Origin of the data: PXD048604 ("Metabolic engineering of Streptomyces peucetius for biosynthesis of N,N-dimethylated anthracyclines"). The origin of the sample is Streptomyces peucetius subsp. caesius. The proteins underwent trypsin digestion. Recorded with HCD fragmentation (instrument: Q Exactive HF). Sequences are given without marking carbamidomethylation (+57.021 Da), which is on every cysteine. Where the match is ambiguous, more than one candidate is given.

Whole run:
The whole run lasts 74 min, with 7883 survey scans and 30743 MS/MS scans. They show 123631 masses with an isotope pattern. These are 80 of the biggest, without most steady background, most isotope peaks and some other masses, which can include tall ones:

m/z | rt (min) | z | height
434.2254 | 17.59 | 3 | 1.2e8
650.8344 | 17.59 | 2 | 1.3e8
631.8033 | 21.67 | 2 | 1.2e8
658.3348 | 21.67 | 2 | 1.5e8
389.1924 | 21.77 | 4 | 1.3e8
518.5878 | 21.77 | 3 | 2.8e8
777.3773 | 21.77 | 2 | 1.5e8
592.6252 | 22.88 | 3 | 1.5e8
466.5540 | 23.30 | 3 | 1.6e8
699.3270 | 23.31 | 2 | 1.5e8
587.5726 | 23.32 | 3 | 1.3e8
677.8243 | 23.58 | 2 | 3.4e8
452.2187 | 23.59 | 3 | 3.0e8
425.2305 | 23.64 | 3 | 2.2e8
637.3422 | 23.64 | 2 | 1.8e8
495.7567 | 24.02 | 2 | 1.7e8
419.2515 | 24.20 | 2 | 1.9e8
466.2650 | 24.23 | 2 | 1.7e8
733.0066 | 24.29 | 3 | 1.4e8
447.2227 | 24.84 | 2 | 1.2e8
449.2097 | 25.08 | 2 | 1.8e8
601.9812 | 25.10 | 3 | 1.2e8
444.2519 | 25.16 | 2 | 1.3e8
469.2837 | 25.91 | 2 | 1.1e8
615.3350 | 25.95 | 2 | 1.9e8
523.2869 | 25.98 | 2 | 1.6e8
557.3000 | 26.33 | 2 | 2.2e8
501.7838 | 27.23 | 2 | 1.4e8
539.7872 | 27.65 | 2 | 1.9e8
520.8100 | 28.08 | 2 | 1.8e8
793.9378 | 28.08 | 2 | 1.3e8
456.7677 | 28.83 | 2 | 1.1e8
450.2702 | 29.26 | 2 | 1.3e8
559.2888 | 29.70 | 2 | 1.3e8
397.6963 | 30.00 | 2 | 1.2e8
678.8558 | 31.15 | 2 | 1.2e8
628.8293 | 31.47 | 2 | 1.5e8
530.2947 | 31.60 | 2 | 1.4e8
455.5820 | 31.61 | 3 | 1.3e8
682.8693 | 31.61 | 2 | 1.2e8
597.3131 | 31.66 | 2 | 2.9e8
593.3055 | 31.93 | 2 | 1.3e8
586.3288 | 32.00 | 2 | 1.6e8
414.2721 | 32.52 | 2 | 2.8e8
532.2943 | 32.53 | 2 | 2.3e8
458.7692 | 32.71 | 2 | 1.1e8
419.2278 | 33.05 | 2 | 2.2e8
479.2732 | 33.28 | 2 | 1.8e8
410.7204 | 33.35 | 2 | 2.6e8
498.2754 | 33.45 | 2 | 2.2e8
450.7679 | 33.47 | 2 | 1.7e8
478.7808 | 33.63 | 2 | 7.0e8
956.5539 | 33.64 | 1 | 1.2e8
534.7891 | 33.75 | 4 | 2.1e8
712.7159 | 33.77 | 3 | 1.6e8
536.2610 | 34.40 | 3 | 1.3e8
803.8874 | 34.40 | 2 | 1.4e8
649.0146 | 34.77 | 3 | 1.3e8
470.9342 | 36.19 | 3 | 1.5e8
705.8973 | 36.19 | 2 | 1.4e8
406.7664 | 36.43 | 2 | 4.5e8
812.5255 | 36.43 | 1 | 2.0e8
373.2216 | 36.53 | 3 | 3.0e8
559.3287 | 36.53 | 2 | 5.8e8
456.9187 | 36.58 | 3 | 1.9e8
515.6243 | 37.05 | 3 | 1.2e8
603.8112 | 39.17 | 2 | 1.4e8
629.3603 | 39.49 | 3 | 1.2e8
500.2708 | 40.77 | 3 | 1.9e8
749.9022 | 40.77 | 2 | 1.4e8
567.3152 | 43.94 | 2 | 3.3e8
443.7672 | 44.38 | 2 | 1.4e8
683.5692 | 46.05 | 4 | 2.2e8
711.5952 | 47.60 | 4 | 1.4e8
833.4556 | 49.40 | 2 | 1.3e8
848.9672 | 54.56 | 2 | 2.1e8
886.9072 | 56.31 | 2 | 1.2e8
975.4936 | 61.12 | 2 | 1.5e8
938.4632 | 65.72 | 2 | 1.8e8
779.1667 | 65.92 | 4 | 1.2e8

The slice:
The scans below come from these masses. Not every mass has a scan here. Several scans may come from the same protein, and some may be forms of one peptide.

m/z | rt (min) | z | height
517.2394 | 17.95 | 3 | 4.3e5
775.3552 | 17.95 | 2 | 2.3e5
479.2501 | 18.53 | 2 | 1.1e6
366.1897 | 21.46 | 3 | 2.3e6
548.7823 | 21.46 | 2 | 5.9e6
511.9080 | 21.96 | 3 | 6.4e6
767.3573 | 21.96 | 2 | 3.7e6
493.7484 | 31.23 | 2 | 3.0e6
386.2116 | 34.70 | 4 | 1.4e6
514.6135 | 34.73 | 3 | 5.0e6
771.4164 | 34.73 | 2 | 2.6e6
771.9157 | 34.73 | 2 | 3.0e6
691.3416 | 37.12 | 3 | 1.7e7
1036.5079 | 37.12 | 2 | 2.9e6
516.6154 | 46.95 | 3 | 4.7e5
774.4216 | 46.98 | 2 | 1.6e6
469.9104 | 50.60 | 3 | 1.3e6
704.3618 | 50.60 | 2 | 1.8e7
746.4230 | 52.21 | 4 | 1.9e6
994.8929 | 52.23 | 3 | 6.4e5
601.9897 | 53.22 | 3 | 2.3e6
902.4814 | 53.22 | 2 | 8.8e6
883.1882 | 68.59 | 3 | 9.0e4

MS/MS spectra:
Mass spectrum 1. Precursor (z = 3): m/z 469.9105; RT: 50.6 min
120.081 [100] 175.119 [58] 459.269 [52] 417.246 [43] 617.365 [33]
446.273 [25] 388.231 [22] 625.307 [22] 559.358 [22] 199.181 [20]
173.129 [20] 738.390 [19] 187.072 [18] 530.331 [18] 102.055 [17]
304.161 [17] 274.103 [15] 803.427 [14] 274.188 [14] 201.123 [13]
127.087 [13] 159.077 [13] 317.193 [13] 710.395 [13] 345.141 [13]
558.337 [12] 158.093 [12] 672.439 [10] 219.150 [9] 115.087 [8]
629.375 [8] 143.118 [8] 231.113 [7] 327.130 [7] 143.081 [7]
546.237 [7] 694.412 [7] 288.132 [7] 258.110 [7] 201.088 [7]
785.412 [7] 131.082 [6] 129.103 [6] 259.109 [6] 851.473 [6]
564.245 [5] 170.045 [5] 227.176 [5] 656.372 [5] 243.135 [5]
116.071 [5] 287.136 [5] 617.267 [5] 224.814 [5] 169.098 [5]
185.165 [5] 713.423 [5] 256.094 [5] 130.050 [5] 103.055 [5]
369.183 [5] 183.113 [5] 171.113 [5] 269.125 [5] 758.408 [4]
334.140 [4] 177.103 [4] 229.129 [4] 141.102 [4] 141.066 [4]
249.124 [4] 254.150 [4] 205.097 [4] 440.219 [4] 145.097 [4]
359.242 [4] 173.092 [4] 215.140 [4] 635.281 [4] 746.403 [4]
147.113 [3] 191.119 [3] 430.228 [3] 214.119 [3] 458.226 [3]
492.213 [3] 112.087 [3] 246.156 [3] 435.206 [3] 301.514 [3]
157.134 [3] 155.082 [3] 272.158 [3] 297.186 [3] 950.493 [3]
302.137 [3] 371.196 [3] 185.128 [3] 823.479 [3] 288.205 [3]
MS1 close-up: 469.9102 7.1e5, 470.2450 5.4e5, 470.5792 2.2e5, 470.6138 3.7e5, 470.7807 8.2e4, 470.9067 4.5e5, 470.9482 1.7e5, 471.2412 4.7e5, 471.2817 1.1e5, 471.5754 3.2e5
Labelled peaks: 175.119 (y(1) +R), 304.161 (y(2) +E), 417.246 (y(3) +I), 530.331 (y(4) +L), 617.365 (y(5) +S), 746.403 (y(6) +E), 803.427 (y(7) +G), 950.493 (y(8) +F), 201.123 (b(2) +IS), 272.158 (b(3) +A), 458.226 (b(5) +DA), 158.093 (y(1)-17), 287.136 (y(2)-17), 785.412 (y(7)-18), 183.113 (b(2)-18), 254.150 (b(3)-18), 369.183 (b(4)-18), 440.219 (b(5)-18), 173.129 (a(2)), 430.228 (a(5)), 256.094 (int(SAD-18)), 258.110 (int(ADA)), 274.103 (int(SAD)), 334.140 (int(DAF)), 345.141 (int(SADA)), 102.055 (E immonium), 112.087 (R-17 immonium), 120.081 (F immonium)
Suggested sequence: ISADAFGESLIER (0.99)

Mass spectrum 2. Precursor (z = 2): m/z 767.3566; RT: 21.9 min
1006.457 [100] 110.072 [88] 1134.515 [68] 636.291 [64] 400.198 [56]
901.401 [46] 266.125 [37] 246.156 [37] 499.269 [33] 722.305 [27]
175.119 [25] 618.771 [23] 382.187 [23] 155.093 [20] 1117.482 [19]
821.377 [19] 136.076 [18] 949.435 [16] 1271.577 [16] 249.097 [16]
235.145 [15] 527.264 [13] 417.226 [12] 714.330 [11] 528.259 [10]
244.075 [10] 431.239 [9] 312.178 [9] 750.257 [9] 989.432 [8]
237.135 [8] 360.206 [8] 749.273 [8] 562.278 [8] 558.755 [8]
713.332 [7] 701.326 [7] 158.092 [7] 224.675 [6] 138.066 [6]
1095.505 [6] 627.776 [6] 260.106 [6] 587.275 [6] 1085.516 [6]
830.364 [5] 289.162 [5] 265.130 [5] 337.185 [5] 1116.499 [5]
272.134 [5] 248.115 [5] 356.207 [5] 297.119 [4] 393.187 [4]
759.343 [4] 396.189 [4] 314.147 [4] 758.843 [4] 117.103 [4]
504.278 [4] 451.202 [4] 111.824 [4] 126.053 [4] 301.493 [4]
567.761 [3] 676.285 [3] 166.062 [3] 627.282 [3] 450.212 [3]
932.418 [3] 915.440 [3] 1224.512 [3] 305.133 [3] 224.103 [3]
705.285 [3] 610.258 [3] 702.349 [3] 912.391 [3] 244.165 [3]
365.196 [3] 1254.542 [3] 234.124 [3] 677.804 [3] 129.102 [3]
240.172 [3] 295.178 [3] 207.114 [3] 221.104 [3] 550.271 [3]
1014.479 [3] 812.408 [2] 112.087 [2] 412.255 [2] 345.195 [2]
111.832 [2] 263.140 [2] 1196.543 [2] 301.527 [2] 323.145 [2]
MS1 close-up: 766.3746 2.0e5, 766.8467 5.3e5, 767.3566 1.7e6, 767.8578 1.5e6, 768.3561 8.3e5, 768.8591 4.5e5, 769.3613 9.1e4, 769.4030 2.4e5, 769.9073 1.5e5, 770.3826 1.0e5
Labelled peaks: 175.119 (y(1) +R), 289.162 (y(2) +N), 431.239 (y(4) +AA), 562.278 (y(5) +M), 722.305 (y(6) +C), 821.377 (y(7) +V), 949.435 (y(8) +Q), 1006.457 (y(9) +G), 1134.515 (y(10) +Q), 567.761 (y(10)^2), 1271.577 (y(11) +H), 636.291 (y(11)^2), 263.140 (b(2) +YV), 400.198 (b(3) +H), 528.259 (b(4) +Q), 713.332 (b(6) +GQ), 812.408 (b(7) +V), 158.092 (y(1)-17), 272.134 (y(2)-17), 705.285 (y(6)-17), 989.432 (y(9)-17), 1117.482 (y(10)-17), 1254.542 (y(11)-17), 627.776 (y(11)-17^2), 382.187 (b(3)-18), 235.145 (a(2)), 758.843 (precursor-17^2), 237.135 (int(VH)), 260.106 (int(VC)), 266.125 (int(HQ)), 314.147 (int(QGQ)), 323.145 (int(HQG)), 365.196 (int(VHQ)), 451.202 (int(HQGQ)), 110.072 (H immonium), 112.087 (R-17 immonium), 136.076 (Y immonium), 759.343 (precursor-17^2+i)
Suggested sequence: YVHQGQVCMAANR (0.99)
Protein: Aldehyde dehydrogenase family protein (OGH68_20345, A0ABY6I9A5)

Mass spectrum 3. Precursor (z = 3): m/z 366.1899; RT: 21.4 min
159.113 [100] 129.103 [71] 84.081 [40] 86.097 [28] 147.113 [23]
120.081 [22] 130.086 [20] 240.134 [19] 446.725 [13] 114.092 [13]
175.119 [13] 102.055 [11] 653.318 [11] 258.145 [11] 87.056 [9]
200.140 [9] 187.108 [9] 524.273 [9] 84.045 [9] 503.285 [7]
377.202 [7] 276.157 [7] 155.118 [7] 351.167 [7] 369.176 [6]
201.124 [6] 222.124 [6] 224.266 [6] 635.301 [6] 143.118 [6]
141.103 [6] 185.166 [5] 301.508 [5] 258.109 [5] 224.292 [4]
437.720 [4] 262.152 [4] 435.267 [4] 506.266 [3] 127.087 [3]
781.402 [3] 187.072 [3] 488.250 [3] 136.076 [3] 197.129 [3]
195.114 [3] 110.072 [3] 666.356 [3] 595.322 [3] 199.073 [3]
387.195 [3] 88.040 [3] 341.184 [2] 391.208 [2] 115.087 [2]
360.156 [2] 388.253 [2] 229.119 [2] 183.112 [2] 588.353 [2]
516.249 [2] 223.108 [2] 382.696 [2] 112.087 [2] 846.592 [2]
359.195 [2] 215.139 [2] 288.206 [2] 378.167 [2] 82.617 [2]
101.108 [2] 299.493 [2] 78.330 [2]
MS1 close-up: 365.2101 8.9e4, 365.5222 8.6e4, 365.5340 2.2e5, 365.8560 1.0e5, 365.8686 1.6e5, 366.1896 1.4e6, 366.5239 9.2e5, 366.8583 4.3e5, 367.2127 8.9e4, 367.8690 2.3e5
Labelled peaks: 147.113 (y(1) +K), 276.157 (y(2) +E), 377.202 (y(3) +T), 524.273 (y(4) +F), 653.318 (y(5) +E), 781.402 (y(6) +K), 391.208 (y(6)^2), 187.108 (b(2) +SV), 129.103 (y(1)-18), 130.086 (y(1)-17), 258.145 (y(2)-18), 359.195 (y(3)-18), 506.266 (y(4)-18), 635.301 (y(5)-18), 382.696 (y(6)-17^2), 446.725 (y(7)-18^2), 159.113 (a(2)), 360.156 (int(EFT-18)), 378.167 (int(EFT)), 84.045 (E-18 immonium), 84.081 (K-17 immonium), 101.108 (K immonium), 102.055 (E immonium), 120.081 (F immonium)
Suggested sequence: SVEKEFTEK (0.99)
Protein: Aldehyde dehydrogenase family protein (OGH68_20345, A0ABY6I9A5)

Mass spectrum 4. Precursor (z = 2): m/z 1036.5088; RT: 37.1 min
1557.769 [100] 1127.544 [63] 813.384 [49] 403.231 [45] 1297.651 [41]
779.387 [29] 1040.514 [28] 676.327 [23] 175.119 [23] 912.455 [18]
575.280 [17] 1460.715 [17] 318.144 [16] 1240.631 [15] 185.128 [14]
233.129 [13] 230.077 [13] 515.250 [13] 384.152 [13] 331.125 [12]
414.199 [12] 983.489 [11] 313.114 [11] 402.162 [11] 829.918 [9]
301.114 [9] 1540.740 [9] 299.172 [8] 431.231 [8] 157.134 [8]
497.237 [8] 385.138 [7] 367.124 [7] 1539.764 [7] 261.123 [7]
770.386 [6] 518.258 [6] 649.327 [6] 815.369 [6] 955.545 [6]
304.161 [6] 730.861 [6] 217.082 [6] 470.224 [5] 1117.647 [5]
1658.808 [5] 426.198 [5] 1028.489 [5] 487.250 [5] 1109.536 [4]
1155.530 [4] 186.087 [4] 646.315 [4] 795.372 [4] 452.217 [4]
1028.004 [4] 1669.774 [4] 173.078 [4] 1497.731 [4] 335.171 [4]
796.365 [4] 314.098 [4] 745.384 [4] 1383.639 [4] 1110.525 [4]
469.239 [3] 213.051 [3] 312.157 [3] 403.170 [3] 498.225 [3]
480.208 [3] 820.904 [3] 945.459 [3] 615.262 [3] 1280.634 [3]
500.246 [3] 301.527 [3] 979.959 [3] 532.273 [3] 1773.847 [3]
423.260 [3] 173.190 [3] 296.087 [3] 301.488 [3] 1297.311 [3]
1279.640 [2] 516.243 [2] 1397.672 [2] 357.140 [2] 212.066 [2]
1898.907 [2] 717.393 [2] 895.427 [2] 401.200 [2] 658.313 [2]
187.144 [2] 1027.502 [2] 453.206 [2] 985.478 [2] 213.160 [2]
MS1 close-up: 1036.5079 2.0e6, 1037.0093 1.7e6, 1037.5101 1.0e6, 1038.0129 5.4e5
Labelled peaks: 175.119 (y(1) +R), 304.161 (y(2) +E), 403.231 (y(3) +V), 518.258 (y(4) +D), 575.280 (y(5) +G), 676.327 (y(6) +T), 813.384 (y(7) +H), 912.455 (y(8) +V), 983.489 (y(9) +A), 1040.514 (y(10) +G), 1127.544 (y(11) +S), 1240.631 (y(12) +L), 1297.651 (y(13) +G), 649.327 (y(13)^2), 1460.715 (y(14) +Y), 730.861 (y(14)^2), 1557.769 (y(15) +P), 779.387 (y(15)^2), 1658.808 (y(16) +T), 829.918 (y(16)^2), 1773.847 (y(17) +D), 979.959 (y(19)^2 +AN), 185.128 (b(2) +IA), 299.172 (b(3) +N), 414.199 (b(4) +D), 515.250 (b(5) +T), 945.459 (b(9)), 1497.731 (b(15)), 1669.774 (b(17) +GD), 500.246 (y(4)-18), 658.313 (y(6)-18), 795.372 (y(7)-18), 796.365 (y(7)-17), 895.427 (y(8)-17), 1109.536 (y(11)-18), 1110.525 (y(11)-17), 1279.640 (y(13)-18), 1280.634 (y(13)-17), 1539.764 (y(15)-18), 1540.740 (y(15)-17), 770.386 (y(15)-18^2), 820.904 (y(16)-18^2), 497.237 (b(5)-18), 498.225 (b(5)-17), 157.134 (a(2)), 487.250 (a(5)), 1027.502 (precursor-18^2), 1028.004 (precursor-17^2), 186.087 (int(AN)), 217.082 (int(DT)), 230.077 (int(ND)), 233.129 (int(PY-28)), 261.123 (int(PY)), 301.114 (int(AND)), 313.114 (int(NDT-18)), 318.144 (int(PYG)), 331.125 (int(NDT)), 402.162 (int(ANDT)), 431.231 (int(PYGL))
Suggested sequence: IANDTPYGLSGAVHTGDVER (0.99)
Protein: Aldehyde dehydrogenase family protein (OGH68_20345, A0ABY6I9A5)

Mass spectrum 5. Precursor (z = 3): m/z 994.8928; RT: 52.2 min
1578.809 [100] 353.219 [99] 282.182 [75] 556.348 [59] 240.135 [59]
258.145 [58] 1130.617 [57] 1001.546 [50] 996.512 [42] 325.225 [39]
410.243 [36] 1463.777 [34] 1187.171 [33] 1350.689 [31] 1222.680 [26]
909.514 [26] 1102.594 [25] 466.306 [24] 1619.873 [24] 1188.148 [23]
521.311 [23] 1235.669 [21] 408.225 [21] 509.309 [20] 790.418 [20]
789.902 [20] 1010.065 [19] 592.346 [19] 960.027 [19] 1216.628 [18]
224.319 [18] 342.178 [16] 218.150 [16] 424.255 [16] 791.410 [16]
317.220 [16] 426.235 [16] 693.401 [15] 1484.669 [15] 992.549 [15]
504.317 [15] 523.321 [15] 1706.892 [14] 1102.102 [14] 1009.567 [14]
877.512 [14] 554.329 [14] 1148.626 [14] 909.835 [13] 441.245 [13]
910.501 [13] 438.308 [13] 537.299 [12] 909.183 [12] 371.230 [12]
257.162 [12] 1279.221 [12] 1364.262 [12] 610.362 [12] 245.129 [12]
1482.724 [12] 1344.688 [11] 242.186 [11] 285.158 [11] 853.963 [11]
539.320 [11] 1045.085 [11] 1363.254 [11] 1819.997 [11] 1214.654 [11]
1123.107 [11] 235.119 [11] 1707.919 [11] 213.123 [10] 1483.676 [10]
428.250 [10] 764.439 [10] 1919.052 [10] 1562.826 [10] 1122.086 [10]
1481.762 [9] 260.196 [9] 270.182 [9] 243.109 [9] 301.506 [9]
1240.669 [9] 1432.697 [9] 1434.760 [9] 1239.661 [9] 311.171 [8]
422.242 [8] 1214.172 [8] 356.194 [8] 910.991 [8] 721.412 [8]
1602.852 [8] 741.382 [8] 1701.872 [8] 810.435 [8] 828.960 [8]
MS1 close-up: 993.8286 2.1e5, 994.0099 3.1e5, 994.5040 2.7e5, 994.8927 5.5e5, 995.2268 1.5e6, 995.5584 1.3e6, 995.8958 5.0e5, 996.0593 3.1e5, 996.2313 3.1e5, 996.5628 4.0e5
Labelled peaks: 218.150 (y(2) +AK), 317.220 (y(3) +V), 791.410 (y(8)), 1001.546 (y(10) +PI), 1102.594 (y(11) +T), 1216.628 (y(12) +N), 1344.688 (y(13) +Q), 1481.762 (y(14) +H), 741.382 (y(14)^2), 1578.809 (y(15) +P), 789.902 (y(15)^2), 1706.892 (y(16) +K), 853.963 (y(16)^2), 1819.997 (y(17) +L), 910.501 (y(17)^2), 1919.052 (y(18) +V), 960.027 (y(18)^2), 1009.567 (y(19)^2 +V), 1045.085 (y(20)^2 +A), 1102.102 (y(21)^2 +N), 1130.617 (y(22)^2 +G), 1187.171 (y(23)^2 +L), 1222.680 (y(24)^2 +A), 1279.221 (y(25)^2 +L), 1363.254 (y(27)^2 +PA), 909.183 (y(27)^3), 258.145 (b(3) +SVA), 426.235 (b(5) +PA), 539.320 (b(6) +L), 610.362 (b(7) +A), 556.348 (y(6)-18), 1122.086 (y(22)-17^2), 1214.172 (y(24)-17^2), 240.135 (b(3)-18), 408.225 (b(5)-18), 521.311 (b(6)-18), 592.346 (b(7)-18), 235.119 (int(PH)), 242.186 (int(LK)), 243.109 (int(QN)), 270.182 (int(AVV)), 282.182 (int(PAL)), 285.158 (int(LGN)), 342.178 (int(GNAV)), 353.219 (int(APAL)), 356.194 (int(ALGN)), 438.308 (int(VLKP)), 466.306 (int(PALAL)), 523.321 (int(PALALG)), 909.514 (y(27)^3+i), 1010.065 (y(19)^2+i)
Suggested sequence: SVAPALALGNAVVLKPHQNTPICGGSLVAK (0.99)
Protein: Aldehyde dehydrogenase family protein (OGH68_20345, A0ABY6I9A5)
Further peaks fit a co-eluting peptide: GVTIGVLDSGVDIAHPALQK (2+, m/z 995.56): 371.230 (b(4)), 428.250 (b(5)), 693.401 (y(6)), 764.439 (y(7)), 992.549 (y(9)), 1235.669 (y(12)), 1434.760 (b(15)), 1602.852 (b(17)), 1619.873 (y(16))

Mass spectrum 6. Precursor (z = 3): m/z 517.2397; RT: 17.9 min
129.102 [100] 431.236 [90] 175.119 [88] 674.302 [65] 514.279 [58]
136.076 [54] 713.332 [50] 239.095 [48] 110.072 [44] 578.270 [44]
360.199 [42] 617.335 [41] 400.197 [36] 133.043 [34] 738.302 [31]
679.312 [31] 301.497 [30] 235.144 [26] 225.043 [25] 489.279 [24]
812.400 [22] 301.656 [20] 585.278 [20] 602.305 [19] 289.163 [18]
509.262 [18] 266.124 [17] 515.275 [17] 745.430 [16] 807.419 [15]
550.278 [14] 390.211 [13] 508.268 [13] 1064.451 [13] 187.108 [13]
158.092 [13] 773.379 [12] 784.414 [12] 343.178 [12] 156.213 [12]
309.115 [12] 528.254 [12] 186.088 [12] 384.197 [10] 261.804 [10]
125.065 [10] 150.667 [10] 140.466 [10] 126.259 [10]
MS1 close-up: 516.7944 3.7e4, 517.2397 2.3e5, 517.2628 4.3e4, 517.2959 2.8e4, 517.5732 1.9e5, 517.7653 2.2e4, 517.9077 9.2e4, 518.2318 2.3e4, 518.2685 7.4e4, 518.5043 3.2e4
Relative to scan 2, this peptide measures about 16.00 Da heavier. Recurring here: scan 2's b(3), b(4), b(6), b(7), y(1), y(2) and y(4). Moved by the same mass: scan 2's y(5) to 578.270, y(6) to 738.302.
Labelled peaks: 175.119 (y(1) +R), 289.163 (y(2) +N), 360.199 (y(3) +A), 431.236 (y(4) +A), 578.270 (y(5) +M[Oxidation]), 738.302 (y(6) +C), 400.197 (b(3) +YVH), 528.254 (b(4) +Q), 585.278 (b(5) +G), 713.332 (b(6) +Q), 812.400 (b(7) +V), 158.092 (y(1)-17), 343.178 (y(3)-17), 674.302 (y(6)-64), 235.144 (a(2)), 784.414 (a(7)), 186.088 (int(QG)), 266.124 (int(HQ)), 110.072 (H immonium), 133.043 (C(cam) immonium), 136.076 (Y immonium)
Suggested sequence: YVHQGQVCM[Oxidation]AANR (0.99)
Protein: Aldehyde dehydrogenase family protein (OGH68_20345, A0ABY6I9A5)

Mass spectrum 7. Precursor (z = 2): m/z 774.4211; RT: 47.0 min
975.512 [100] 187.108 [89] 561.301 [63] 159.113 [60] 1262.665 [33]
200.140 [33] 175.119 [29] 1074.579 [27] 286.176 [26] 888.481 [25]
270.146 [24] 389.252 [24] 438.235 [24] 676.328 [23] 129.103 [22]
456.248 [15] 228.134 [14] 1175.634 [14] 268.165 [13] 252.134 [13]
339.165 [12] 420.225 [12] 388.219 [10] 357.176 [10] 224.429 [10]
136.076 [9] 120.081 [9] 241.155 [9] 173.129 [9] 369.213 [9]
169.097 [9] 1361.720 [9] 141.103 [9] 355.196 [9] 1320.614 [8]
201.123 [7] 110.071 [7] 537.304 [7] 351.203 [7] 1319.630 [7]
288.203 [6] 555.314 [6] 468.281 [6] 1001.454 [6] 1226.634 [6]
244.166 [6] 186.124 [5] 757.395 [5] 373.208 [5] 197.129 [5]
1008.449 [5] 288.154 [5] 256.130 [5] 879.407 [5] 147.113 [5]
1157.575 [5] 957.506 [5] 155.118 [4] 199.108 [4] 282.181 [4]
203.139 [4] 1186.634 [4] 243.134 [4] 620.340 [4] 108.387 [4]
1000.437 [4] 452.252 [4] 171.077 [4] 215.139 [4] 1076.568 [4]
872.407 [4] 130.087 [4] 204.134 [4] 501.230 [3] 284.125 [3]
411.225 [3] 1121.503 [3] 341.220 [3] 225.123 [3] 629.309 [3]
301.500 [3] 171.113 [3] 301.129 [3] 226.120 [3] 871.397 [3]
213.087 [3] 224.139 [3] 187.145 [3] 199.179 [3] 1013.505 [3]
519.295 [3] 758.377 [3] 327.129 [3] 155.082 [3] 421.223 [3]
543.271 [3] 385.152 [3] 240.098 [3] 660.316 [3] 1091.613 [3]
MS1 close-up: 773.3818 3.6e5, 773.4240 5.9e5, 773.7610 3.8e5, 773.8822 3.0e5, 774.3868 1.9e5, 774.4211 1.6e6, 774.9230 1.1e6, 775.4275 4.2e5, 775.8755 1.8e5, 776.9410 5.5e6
Labelled peaks: 175.119 (y(1) +R), 288.203 (y(2) +I), 389.252 (y(3) +T), 561.301 (y(5) +GD), 676.328 (y(6) +D), 888.481 (y(8) +IV), 975.512 (y(9) +S), 1074.579 (y(10) +V), 1175.634 (y(11) +T), 1262.665 (y(12) +S), 1361.720 (y(13) +V), 187.108 (b(2) +SV), 286.176 (b(3) +V), 373.208 (b(4) +S), 957.506 (y(9)-18), 169.097 (b(2)-18), 268.165 (b(3)-18), 355.196 (b(4)-18), 456.248 (b(5)-18), 555.314 (b(6)-18), 159.113 (a(2)), 173.129 (int(TV-28)), 187.145 (int(TI-28)), 197.129 (int(TI-18)), 201.123 (int(TV)), 215.139 (int(TI)), 270.146 (int(VST-18)), 288.154 (int(VST))
Suggested sequence: SVVSTVSIVDGDTIR (0.99)

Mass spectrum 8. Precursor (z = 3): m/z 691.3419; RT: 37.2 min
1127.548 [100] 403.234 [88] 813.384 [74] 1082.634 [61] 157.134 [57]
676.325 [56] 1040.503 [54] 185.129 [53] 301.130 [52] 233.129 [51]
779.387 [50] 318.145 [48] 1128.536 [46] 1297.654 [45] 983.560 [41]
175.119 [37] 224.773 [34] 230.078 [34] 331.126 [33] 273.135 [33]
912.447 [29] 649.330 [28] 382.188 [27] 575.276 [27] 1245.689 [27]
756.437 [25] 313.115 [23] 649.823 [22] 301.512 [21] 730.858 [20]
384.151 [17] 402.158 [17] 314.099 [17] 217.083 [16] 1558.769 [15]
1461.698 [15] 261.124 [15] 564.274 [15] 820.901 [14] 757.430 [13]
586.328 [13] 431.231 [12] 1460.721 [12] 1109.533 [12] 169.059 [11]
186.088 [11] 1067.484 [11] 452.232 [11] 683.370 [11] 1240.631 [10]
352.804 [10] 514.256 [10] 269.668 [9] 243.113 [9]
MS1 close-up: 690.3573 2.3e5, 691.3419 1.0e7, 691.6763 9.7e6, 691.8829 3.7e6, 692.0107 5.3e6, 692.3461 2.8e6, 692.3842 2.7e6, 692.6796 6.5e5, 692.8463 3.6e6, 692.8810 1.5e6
Same neutral mass as scan 4, at another charge and at about the same time. Recurring here: scan 4's y(10), y(11), y(12), y(13), y(13)^2, y(14), y(14)^2 and y(15)^2.
Labelled peaks: 175.119 (y(1) +R), 403.234 (y(3) +VE), 575.276 (y(5) +GD), 676.325 (y(6) +T), 813.384 (y(7) +H), 912.447 (y(8) +V), 1040.503 (y(10) +GA), 1127.548 (y(11) +S), 564.274 (y(11)^2), 1240.631 (y(12) +L), 1297.654 (y(13) +G), 649.330 (y(13)^2), 1460.721 (y(14) +Y), 730.858 (y(14)^2), 779.387 (y(15)^2 +P), 185.129 (b(2) +IA), 1109.533 (y(11)-18), 820.901 (y(16)-18^2), 157.134 (a(2)), 186.088 (int(AN)), 217.083 (int(DT)), 230.078 (int(ND)), 233.129 (int(PY-28)), 261.124 (int(PY)), 313.115 (int(NDT-18)), 318.145 (int(PYG)), 331.126 (int(NDT)), 431.231 (int(PYGL))
Suggested sequence: IANDTPYGLSGAVHTGDVER (0.99)
Protein: Aldehyde dehydrogenase family protein (OGH68_20345, A0ABY6I9A5)

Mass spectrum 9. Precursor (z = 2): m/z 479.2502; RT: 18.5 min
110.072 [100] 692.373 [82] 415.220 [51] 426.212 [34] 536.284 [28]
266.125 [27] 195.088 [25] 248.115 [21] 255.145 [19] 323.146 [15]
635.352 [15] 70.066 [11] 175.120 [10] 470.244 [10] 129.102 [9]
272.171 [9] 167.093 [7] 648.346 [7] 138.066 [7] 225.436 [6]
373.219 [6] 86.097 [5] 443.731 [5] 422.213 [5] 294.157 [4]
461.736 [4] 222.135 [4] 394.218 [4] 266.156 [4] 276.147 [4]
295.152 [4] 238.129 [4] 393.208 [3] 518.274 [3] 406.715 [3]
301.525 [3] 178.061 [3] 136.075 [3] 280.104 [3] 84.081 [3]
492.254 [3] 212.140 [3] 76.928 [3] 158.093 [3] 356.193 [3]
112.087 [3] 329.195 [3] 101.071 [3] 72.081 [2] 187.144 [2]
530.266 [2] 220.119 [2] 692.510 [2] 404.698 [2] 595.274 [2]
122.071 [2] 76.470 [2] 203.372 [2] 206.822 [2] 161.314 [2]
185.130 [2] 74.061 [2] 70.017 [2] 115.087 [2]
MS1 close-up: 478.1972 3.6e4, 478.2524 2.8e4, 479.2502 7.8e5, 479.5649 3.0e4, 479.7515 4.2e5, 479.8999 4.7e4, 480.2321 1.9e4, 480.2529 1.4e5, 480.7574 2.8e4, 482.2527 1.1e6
Labelled peaks: 175.120 (y(1) +R), 272.171 (y(2) +P), 373.219 (y(3) +T), 536.284 (y(4) +Y), 635.352 (y(5) +V), 692.373 (y(6) +G), 415.220 (y(7)^2 +H), 443.731 (y(8)^2 +G), 266.125 (b(3) +AGH), 323.146 (b(4) +G), 422.213 (b(5) +V), 158.093 (y(1)-17), 255.145 (y(2)-17), 356.193 (y(3)-17), 518.274 (y(4)-18), 248.115 (b(3)-18), 101.071 (a(2)), 238.129 (a(3)), 295.152 (a(4)), 394.218 (a(5)), 470.244 (precursor-18^2), 167.093 (int(GH-28)), 195.088 (int(GH)), 294.157 (int(HGV)), 70.066 (P immonium), 72.081 (V immonium), 74.061 (T immonium), 110.072 (H immonium), 112.087 (R-17 immonium), 136.075 (Y immonium)
Suggested sequence: AGHGVYTPR (0.99)

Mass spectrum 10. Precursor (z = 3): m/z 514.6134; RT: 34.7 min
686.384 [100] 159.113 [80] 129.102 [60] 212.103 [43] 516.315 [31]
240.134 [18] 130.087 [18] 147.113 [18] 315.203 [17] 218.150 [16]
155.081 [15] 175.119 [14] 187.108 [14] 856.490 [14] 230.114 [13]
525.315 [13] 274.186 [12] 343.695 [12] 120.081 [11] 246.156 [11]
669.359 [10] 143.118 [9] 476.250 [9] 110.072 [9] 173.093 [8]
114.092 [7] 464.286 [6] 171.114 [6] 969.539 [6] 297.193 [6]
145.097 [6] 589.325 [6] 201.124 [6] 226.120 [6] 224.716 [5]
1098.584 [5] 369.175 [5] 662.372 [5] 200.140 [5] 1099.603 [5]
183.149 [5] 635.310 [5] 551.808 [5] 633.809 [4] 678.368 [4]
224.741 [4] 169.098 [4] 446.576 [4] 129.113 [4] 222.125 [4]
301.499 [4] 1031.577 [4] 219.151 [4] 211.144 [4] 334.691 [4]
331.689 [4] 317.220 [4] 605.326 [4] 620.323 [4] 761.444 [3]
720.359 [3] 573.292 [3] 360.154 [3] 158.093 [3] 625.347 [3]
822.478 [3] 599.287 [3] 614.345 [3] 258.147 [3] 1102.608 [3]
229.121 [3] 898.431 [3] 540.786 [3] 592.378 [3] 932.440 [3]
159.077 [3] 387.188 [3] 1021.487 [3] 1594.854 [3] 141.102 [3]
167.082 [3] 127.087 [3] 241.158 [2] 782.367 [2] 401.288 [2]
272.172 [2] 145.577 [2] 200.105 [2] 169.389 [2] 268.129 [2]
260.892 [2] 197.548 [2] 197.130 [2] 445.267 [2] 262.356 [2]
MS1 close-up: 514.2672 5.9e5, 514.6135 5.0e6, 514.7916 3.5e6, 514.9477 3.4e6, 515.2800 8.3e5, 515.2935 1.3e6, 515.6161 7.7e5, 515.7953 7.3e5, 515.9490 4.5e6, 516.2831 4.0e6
Compared with scan 3, this peptide measures about 445.27 Da heavier. Recurring here: scan 3's b(2) and y(1). Shifted by that mass: that scan's y(3) to 822.478 (y(7) here), y(4) to 969.539 (y(8) here), y(5) to 1098.584 (y(9) here).
Labelled peaks: 147.113 (y(1) +K), 218.150 (y(2) +A), 317.220 (y(3) +V), 159.113 (y(3)^2), 464.286 (y(4) +F), 592.378 (y(5) +K), 822.478 (y(7) +TE), 969.539 (y(8) +F), 1098.584 (y(9) +E), 678.368 (y(11)^2 +EK), 187.108 (b(2) +SV), 573.292 (b(5) +EKE), 720.359 (b(6) +F), 129.102 (y(1)-18), 130.087 (y(1)-17), 200.140 (y(2)-18), 201.124 (y(2)-17), 540.786 (y(9)-18^2), 605.326 (y(10)-17^2), 669.359 (y(11)-18^2), 169.098 (b(2)-18), 932.440 (b(8)-18), 369.175 (int(EKE-18)), 387.188 (int(EKE)), 120.081 (F immonium)
Suggested sequence: SVEKEFTEKFVAK (0.99)
Protein: Aldehyde dehydrogenase family protein (OGH68_20345, A0ABY6I9A5)

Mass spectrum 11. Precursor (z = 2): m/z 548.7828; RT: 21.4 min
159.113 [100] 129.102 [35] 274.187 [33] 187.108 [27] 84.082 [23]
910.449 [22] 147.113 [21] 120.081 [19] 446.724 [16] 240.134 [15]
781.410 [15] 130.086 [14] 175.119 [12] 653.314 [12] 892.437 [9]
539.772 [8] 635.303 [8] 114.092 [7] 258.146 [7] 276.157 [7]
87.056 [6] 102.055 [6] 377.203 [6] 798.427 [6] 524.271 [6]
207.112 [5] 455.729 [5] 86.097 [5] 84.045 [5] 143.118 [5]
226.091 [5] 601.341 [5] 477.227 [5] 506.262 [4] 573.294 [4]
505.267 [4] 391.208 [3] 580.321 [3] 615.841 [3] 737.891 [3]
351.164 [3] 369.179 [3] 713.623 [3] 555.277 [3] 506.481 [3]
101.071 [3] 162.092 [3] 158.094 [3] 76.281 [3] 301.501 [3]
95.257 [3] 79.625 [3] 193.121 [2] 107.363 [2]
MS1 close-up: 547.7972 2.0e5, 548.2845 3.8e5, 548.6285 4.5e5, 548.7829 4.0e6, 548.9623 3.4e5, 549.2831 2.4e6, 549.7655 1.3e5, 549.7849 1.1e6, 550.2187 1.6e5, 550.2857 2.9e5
The same neutral mass as scan 3, at another charge and at about the same time. The peaks in common include scan 3's b(2), y(1), y(2), y(3), y(4), y(5), y(6) and y(6)^2.
Labelled peaks: 147.113 (y(1) +K), 276.157 (y(2) +E), 377.203 (y(3) +T), 524.271 (y(4) +F), 653.314 (y(5) +E), 781.410 (y(6) +K), 391.208 (y(6)^2), 910.449 (y(7) +E), 455.729 (y(7)^2), 505.267 (y(8)^2 +V), 187.108 (b(2) +SV), 129.102 (y(1)-18), 130.086 (y(1)-17), 258.146 (y(2)-18), 506.262 (y(4)-18), 635.303 (y(5)-18), 892.437 (y(7)-18), 446.724 (y(7)-18^2), 555.277 (b(5)-18), 159.113 (a(2)), 539.772 (precursor-18^2), 84.045 (E-18 immonium), 84.082 (K-17 immonium), 102.055 (E immonium), 120.081 (F immonium)
Suggested sequence: SVEKEFTEK (0.99)
Protein: Aldehyde dehydrogenase family protein (OGH68_20345, A0ABY6I9A5)

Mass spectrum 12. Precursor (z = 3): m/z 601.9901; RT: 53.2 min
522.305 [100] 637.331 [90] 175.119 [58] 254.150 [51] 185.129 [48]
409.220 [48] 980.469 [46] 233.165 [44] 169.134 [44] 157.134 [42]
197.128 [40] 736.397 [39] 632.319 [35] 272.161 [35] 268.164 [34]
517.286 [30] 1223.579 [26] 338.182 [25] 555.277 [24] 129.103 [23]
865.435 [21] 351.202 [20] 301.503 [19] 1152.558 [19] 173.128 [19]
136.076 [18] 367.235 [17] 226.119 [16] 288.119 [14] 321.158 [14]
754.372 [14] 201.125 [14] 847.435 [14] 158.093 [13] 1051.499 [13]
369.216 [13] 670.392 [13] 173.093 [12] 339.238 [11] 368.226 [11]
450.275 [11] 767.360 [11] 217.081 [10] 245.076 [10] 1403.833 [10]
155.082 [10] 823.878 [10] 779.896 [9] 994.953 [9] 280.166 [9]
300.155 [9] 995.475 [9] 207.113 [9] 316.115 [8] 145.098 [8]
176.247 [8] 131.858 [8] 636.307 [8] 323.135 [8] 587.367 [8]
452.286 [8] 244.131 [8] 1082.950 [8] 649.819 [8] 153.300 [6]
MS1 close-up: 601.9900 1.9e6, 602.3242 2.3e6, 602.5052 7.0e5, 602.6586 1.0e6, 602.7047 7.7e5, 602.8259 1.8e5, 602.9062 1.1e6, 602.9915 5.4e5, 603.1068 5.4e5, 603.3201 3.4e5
Labelled peaks: 175.119 (y(1) +R), 338.182 (y(2) +Y), 409.220 (y(3) +A), 522.305 (y(4) +L), 637.331 (y(5) +D), 736.397 (y(6) +V), 865.435 (y(7) +E), 980.469 (y(8) +D), 1051.499 (y(9) +A), 1152.558 (y(10) +T), 1223.579 (y(11) +A), 185.129 (b(2) +LA), 272.161 (b(3) +S), 158.093 (y(1)-17), 321.158 (y(2)-17), 847.435 (y(7)-18), 254.150 (b(3)-18), 367.235 (b(4)-18), 157.134 (a(2)), 145.098 (int(AT-28)), 155.082 (int(AT-18)), 169.134 (int(PV-28)), 173.093 (int(AT)), 173.128 (int(SI-28)), 197.128 (int(PV)), 201.125 (int(SI)), 217.081 (int(DE-28)), 226.119 (int(ATA-18)), 244.131 (int(ATA)), 245.076 (int(DE)), 268.164 (int(PVA)), 288.119 (int(TAD)), 300.155 (int(DLA)), 316.115 (int(ADE)), 369.216 (int(ASIP)), 555.277 (int(PVATAD)), 136.076 (Y immonium)
Suggested sequence: LASIPVATADEVDLAYR (0.99)
Protein: Aldehyde dehydrogenase family protein (OGH68_20345, A0ABY6I9A5)

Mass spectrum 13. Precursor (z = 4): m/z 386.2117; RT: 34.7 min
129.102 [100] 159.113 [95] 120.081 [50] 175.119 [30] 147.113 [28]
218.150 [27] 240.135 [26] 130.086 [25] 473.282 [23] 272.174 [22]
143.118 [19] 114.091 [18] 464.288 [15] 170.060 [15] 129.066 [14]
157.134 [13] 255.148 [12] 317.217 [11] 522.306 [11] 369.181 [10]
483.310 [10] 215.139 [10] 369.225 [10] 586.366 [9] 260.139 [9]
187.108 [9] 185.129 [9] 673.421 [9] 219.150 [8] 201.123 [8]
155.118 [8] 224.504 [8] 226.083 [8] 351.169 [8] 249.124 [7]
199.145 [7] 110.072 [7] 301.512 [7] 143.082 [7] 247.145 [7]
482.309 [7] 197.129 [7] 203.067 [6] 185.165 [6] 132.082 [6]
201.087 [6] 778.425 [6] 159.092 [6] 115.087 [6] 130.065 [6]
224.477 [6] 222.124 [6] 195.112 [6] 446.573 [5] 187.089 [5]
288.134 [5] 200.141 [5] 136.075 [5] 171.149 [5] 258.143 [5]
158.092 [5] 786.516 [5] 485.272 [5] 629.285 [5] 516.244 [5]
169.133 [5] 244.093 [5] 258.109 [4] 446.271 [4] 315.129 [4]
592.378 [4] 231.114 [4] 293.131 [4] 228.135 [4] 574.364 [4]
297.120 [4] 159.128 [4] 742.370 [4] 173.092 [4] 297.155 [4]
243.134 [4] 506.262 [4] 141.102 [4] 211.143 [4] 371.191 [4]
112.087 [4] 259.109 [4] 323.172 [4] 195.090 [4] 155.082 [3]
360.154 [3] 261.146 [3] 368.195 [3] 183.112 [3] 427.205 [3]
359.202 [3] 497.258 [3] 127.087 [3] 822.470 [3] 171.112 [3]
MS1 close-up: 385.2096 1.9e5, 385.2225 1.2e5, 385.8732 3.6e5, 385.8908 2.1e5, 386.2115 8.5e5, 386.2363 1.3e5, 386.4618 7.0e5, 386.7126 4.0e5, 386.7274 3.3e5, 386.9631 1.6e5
The same neutral mass as scan 10, in a different charge state and at about the same time. The peaks in common include scan 10's b(2), y(1), y(2), y(3), y(3)^2, y(4), y(5) and y(7).
Labelled peaks: 147.113 (y(1) +K), 218.150 (y(2) +A), 317.217 (y(3) +V), 159.113 (y(3)^2), 464.288 (y(4) +F), 592.378 (y(5) +K), 822.470 (y(7) +TE), 485.272 (y(8)^2 +F), 187.108 (b(2) +SV), 129.102 (y(1)-18), 130.086 (y(1)-17), 200.141 (y(2)-18), 201.123 (y(2)-17), 506.262 (int(KEFT)), 120.081 (F immonium)
Suggested sequence: SVEKEFTEKFVAK (0.99)
Protein: Aldehyde dehydrogenase family protein (OGH68_20345, A0ABY6I9A5)

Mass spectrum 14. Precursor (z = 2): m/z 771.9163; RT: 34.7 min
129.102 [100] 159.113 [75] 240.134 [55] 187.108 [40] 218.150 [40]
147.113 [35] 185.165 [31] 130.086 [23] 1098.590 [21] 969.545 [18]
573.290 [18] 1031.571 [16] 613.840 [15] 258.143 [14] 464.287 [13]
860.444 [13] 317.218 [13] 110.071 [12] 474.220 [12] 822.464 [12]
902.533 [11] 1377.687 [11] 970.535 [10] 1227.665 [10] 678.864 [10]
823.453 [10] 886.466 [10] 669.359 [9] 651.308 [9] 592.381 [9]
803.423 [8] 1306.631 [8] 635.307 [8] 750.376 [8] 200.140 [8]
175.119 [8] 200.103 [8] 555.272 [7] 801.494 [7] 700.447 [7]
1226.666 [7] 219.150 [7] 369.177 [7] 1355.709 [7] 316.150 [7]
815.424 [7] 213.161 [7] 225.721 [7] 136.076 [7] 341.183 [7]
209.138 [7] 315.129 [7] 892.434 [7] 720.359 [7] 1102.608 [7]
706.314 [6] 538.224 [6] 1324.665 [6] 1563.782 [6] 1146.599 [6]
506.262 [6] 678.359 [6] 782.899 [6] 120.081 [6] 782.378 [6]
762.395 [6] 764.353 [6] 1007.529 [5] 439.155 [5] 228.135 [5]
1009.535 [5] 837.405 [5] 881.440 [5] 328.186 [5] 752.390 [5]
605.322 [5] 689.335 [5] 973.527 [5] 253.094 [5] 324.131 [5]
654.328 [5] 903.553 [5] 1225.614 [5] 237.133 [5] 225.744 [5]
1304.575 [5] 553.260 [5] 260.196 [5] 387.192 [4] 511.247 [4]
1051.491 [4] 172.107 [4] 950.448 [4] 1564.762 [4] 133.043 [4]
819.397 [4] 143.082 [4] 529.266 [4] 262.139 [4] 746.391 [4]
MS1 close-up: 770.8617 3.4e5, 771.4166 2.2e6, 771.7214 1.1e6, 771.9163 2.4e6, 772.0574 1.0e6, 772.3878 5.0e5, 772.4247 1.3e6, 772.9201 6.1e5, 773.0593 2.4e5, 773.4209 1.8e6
Labelled peaks: 147.113 (y(1) +K), 218.150 (y(2) +A), 317.218 (y(3) +V), 464.287 (y(4) +F), 592.381 (y(5) +K), 822.464 (y(7) +TE), 969.545 (y(8) +F), 1098.590 (y(9) +E), 1226.666 (y(10) +K), 613.840 (y(10)^2), 1355.709 (y(11) +E), 678.359 (y(11)^2), 187.108 (b(2) +SV), 316.150 (b(3) +E), 573.290 (b(5) +KE), 720.359 (b(6) +F), 950.448 (b(8) +TE), 1225.614 (b(10) +KF), 1324.665 (b(11) +V), 129.102 (y(1)-18), 130.086 (y(1)-17), 200.140 (y(2)-18), 605.322 (y(10)-17^2), 669.359 (y(11)-18^2), 555.272 (b(5)-18), 654.328 (b(11)-17^2), 1377.687 (b(12)-18), 159.113 (a(2)), 762.395 (precursor-18^2), 506.262 (int(KEFT)), 120.081 (F immonium), 678.864 (y(11)^2+i), 1227.665 (y(10)+i)
Suggested sequence: SVEKEFTEKFVAK via the M+1 peak (0.99)
Protein: Aldehyde dehydrogenase family protein (OGH68_20345, A0ABY6I9A5)

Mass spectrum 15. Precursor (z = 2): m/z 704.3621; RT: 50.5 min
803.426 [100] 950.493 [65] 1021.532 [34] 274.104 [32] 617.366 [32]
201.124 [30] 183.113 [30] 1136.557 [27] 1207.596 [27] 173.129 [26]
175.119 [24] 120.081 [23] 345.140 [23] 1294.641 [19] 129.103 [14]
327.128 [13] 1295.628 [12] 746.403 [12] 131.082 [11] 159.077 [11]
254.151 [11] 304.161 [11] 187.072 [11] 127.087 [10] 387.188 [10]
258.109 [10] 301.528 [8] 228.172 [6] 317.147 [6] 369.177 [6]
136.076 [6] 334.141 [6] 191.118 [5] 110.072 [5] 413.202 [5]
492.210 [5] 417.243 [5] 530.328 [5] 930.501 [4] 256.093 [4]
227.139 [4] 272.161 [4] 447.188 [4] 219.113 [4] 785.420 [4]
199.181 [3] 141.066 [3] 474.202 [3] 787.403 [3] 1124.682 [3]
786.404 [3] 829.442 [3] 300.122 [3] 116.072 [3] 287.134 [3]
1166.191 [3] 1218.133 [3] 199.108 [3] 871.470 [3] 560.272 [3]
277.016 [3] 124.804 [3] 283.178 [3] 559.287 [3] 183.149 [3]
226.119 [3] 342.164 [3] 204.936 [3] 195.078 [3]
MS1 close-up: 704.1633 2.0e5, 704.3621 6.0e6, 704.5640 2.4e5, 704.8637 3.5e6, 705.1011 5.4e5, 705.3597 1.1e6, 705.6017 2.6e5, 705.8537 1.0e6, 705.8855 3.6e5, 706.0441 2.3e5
Same neutral mass as scan 1, in a different charge state and at about the same time. Recurring here: scan 1's y(1), y(2), y(3), y(4), y(5), y(6), y(7) and y(8).
Labelled peaks: 175.119 (y(1) +R), 304.161 (y(2) +E), 417.243 (y(3) +I), 530.328 (y(4) +L), 617.366 (y(5) +S), 746.403 (y(6) +E), 803.426 (y(7) +G), 950.493 (y(8) +F), 1021.532 (y(9) +A), 1136.557 (y(10) +D), 1207.596 (y(11) +A), 1294.641 (y(12) +S), 201.124 (b(2) +IS), 272.161 (b(3) +A), 387.188 (b(4) +D), 287.134 (y(2)-17), 785.420 (y(7)-18), 786.404 (y(7)-17), 560.272 (y(10)-17^2), 183.113 (b(2)-18), 254.151 (b(3)-18), 369.177 (b(4)-18), 173.129 (a(2)), 131.082 (int(SA-28)), 141.066 (int(SA-18)), 159.077 (int(SA)), 187.072 (int(AD)), 191.118 (int(AF-28)), 219.113 (int(AF)), 256.093 (int(SAD-18)), 258.109 (int(ADA)), 274.104 (int(SAD)), 334.141 (int(DAF)), 345.140 (int(SADA)), 120.081 (F immonium)
Suggested sequence: ISADAFGESLIER (0.99)

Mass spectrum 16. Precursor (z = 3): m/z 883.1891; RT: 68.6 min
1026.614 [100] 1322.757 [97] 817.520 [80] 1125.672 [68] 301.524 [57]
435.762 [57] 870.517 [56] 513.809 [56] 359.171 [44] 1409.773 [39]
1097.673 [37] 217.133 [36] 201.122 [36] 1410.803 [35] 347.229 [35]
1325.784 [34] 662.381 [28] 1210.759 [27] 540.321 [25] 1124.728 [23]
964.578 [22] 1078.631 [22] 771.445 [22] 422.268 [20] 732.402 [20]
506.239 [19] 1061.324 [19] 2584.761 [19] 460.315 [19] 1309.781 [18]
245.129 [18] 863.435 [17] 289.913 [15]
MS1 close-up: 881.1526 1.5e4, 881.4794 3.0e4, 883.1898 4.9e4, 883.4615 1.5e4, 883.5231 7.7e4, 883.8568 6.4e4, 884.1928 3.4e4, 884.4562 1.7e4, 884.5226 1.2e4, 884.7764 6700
Labelled peaks: 347.229 (y(3) +SIK), 460.315 (y(4) +L), 817.520 (y(7) +PFL), 964.578 (y(8) +F), 1078.631 (y(9) +N), 1322.757 (y(11) +PF), 1409.773 (y(12) +S), 771.445 (b(7)), 870.517 (b(8) +V), 435.762 (b(8)^2), 1026.614 (b(10) +VG), 513.809 (b(10)^2), 1125.672 (b(11) +V), 1325.784 (b(13) +IS), 245.129 (b(2)-18), 201.122 (b(3)-18^2), 359.171 (int(PFN)), 506.239 (int(PFNF))
Suggested sequence: VYRVPVGVVGVISPFNFPFLLSIK (0.90)
Protein: Aldehyde dehydrogenase family protein (OGH68_20345, A0ABY6I9A5)

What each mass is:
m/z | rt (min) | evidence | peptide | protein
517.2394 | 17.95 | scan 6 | YVHQGQVCM[Oxidation]AANR | Aldehyde dehydrogenase family protein (A0ABY6I9A5)
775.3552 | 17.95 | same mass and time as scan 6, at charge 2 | YVHQGQVCM[Oxidation]AANR | Aldehyde dehydrogenase family protein (A0ABY6I9A5)
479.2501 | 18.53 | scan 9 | AGHGVYTPR | -
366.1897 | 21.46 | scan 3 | SVEKEFTEK | Aldehyde dehydrogenase family protein (A0ABY6I9A5)
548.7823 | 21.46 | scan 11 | SVEKEFTEK | Aldehyde dehydrogenase family protein (A0ABY6I9A5)
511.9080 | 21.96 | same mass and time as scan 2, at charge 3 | YVHQGQVCMAANR | Aldehyde dehydrogenase family protein (A0ABY6I9A5)
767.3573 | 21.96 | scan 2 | YVHQGQVCMAANR | Aldehyde dehydrogenase family protein (A0ABY6I9A5)
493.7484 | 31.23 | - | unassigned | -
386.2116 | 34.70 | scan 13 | SVEKEFTEKFVAK | Aldehyde dehydrogenase family protein (A0ABY6I9A5)
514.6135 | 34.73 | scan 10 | SVEKEFTEKFVAK | Aldehyde dehydrogenase family protein (A0ABY6I9A5)
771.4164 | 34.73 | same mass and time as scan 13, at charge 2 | SVEKEFTEKFVAK | Aldehyde dehydrogenase family protein (A0ABY6I9A5)
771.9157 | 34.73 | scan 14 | SVEKEFTEKFVAK via the M+1 peak | Aldehyde dehydrogenase family protein (A0ABY6I9A5)
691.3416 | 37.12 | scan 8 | IANDTPYGLSGAVHTGDVER | Aldehyde dehydrogenase family protein (A0ABY6I9A5)
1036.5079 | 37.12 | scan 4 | IANDTPYGLSGAVHTGDVER | Aldehyde dehydrogenase family protein (A0ABY6I9A5)
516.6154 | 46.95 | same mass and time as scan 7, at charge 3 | SVVSTVSIVDGDTIR | -
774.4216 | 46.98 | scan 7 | SVVSTVSIVDGDTIR | -
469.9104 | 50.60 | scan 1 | ISADAFGESLIER | -
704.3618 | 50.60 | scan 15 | ISADAFGESLIER | -
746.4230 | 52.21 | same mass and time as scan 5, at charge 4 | SVAPALALGNAVVLKPHQNTPICGGSLVAK | Aldehyde dehydrogenase family protein (A0ABY6I9A5)
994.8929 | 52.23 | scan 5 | SVAPALALGNAVVLKPHQNTPICGGSLVAK | Aldehyde dehydrogenase family protein (A0ABY6I9A5)
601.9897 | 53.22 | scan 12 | LASIPVATADEVDLAYR | Aldehyde dehydrogenase family protein (A0ABY6I9A5)
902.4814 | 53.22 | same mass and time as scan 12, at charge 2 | LASIPVATADEVDLAYR | Aldehyde dehydrogenase family protein (A0ABY6I9A5)
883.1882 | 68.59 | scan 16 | VYRVPVGVVGVISPFNFPFLLSIK | Aldehyde dehydrogenase family protein (A0ABY6I9A5)

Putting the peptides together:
- Scans 2, 3, 4, 5, 6, 8, 10, 11, 12, 13, 14 and 16: 7 peptides of Aldehyde dehydrogenase family protein (OGH68_20345, A0ABY6I9A5). These scans cover residues 36-52, 139-192, 280-292, 298-310 and 401-420 of its 485 residues.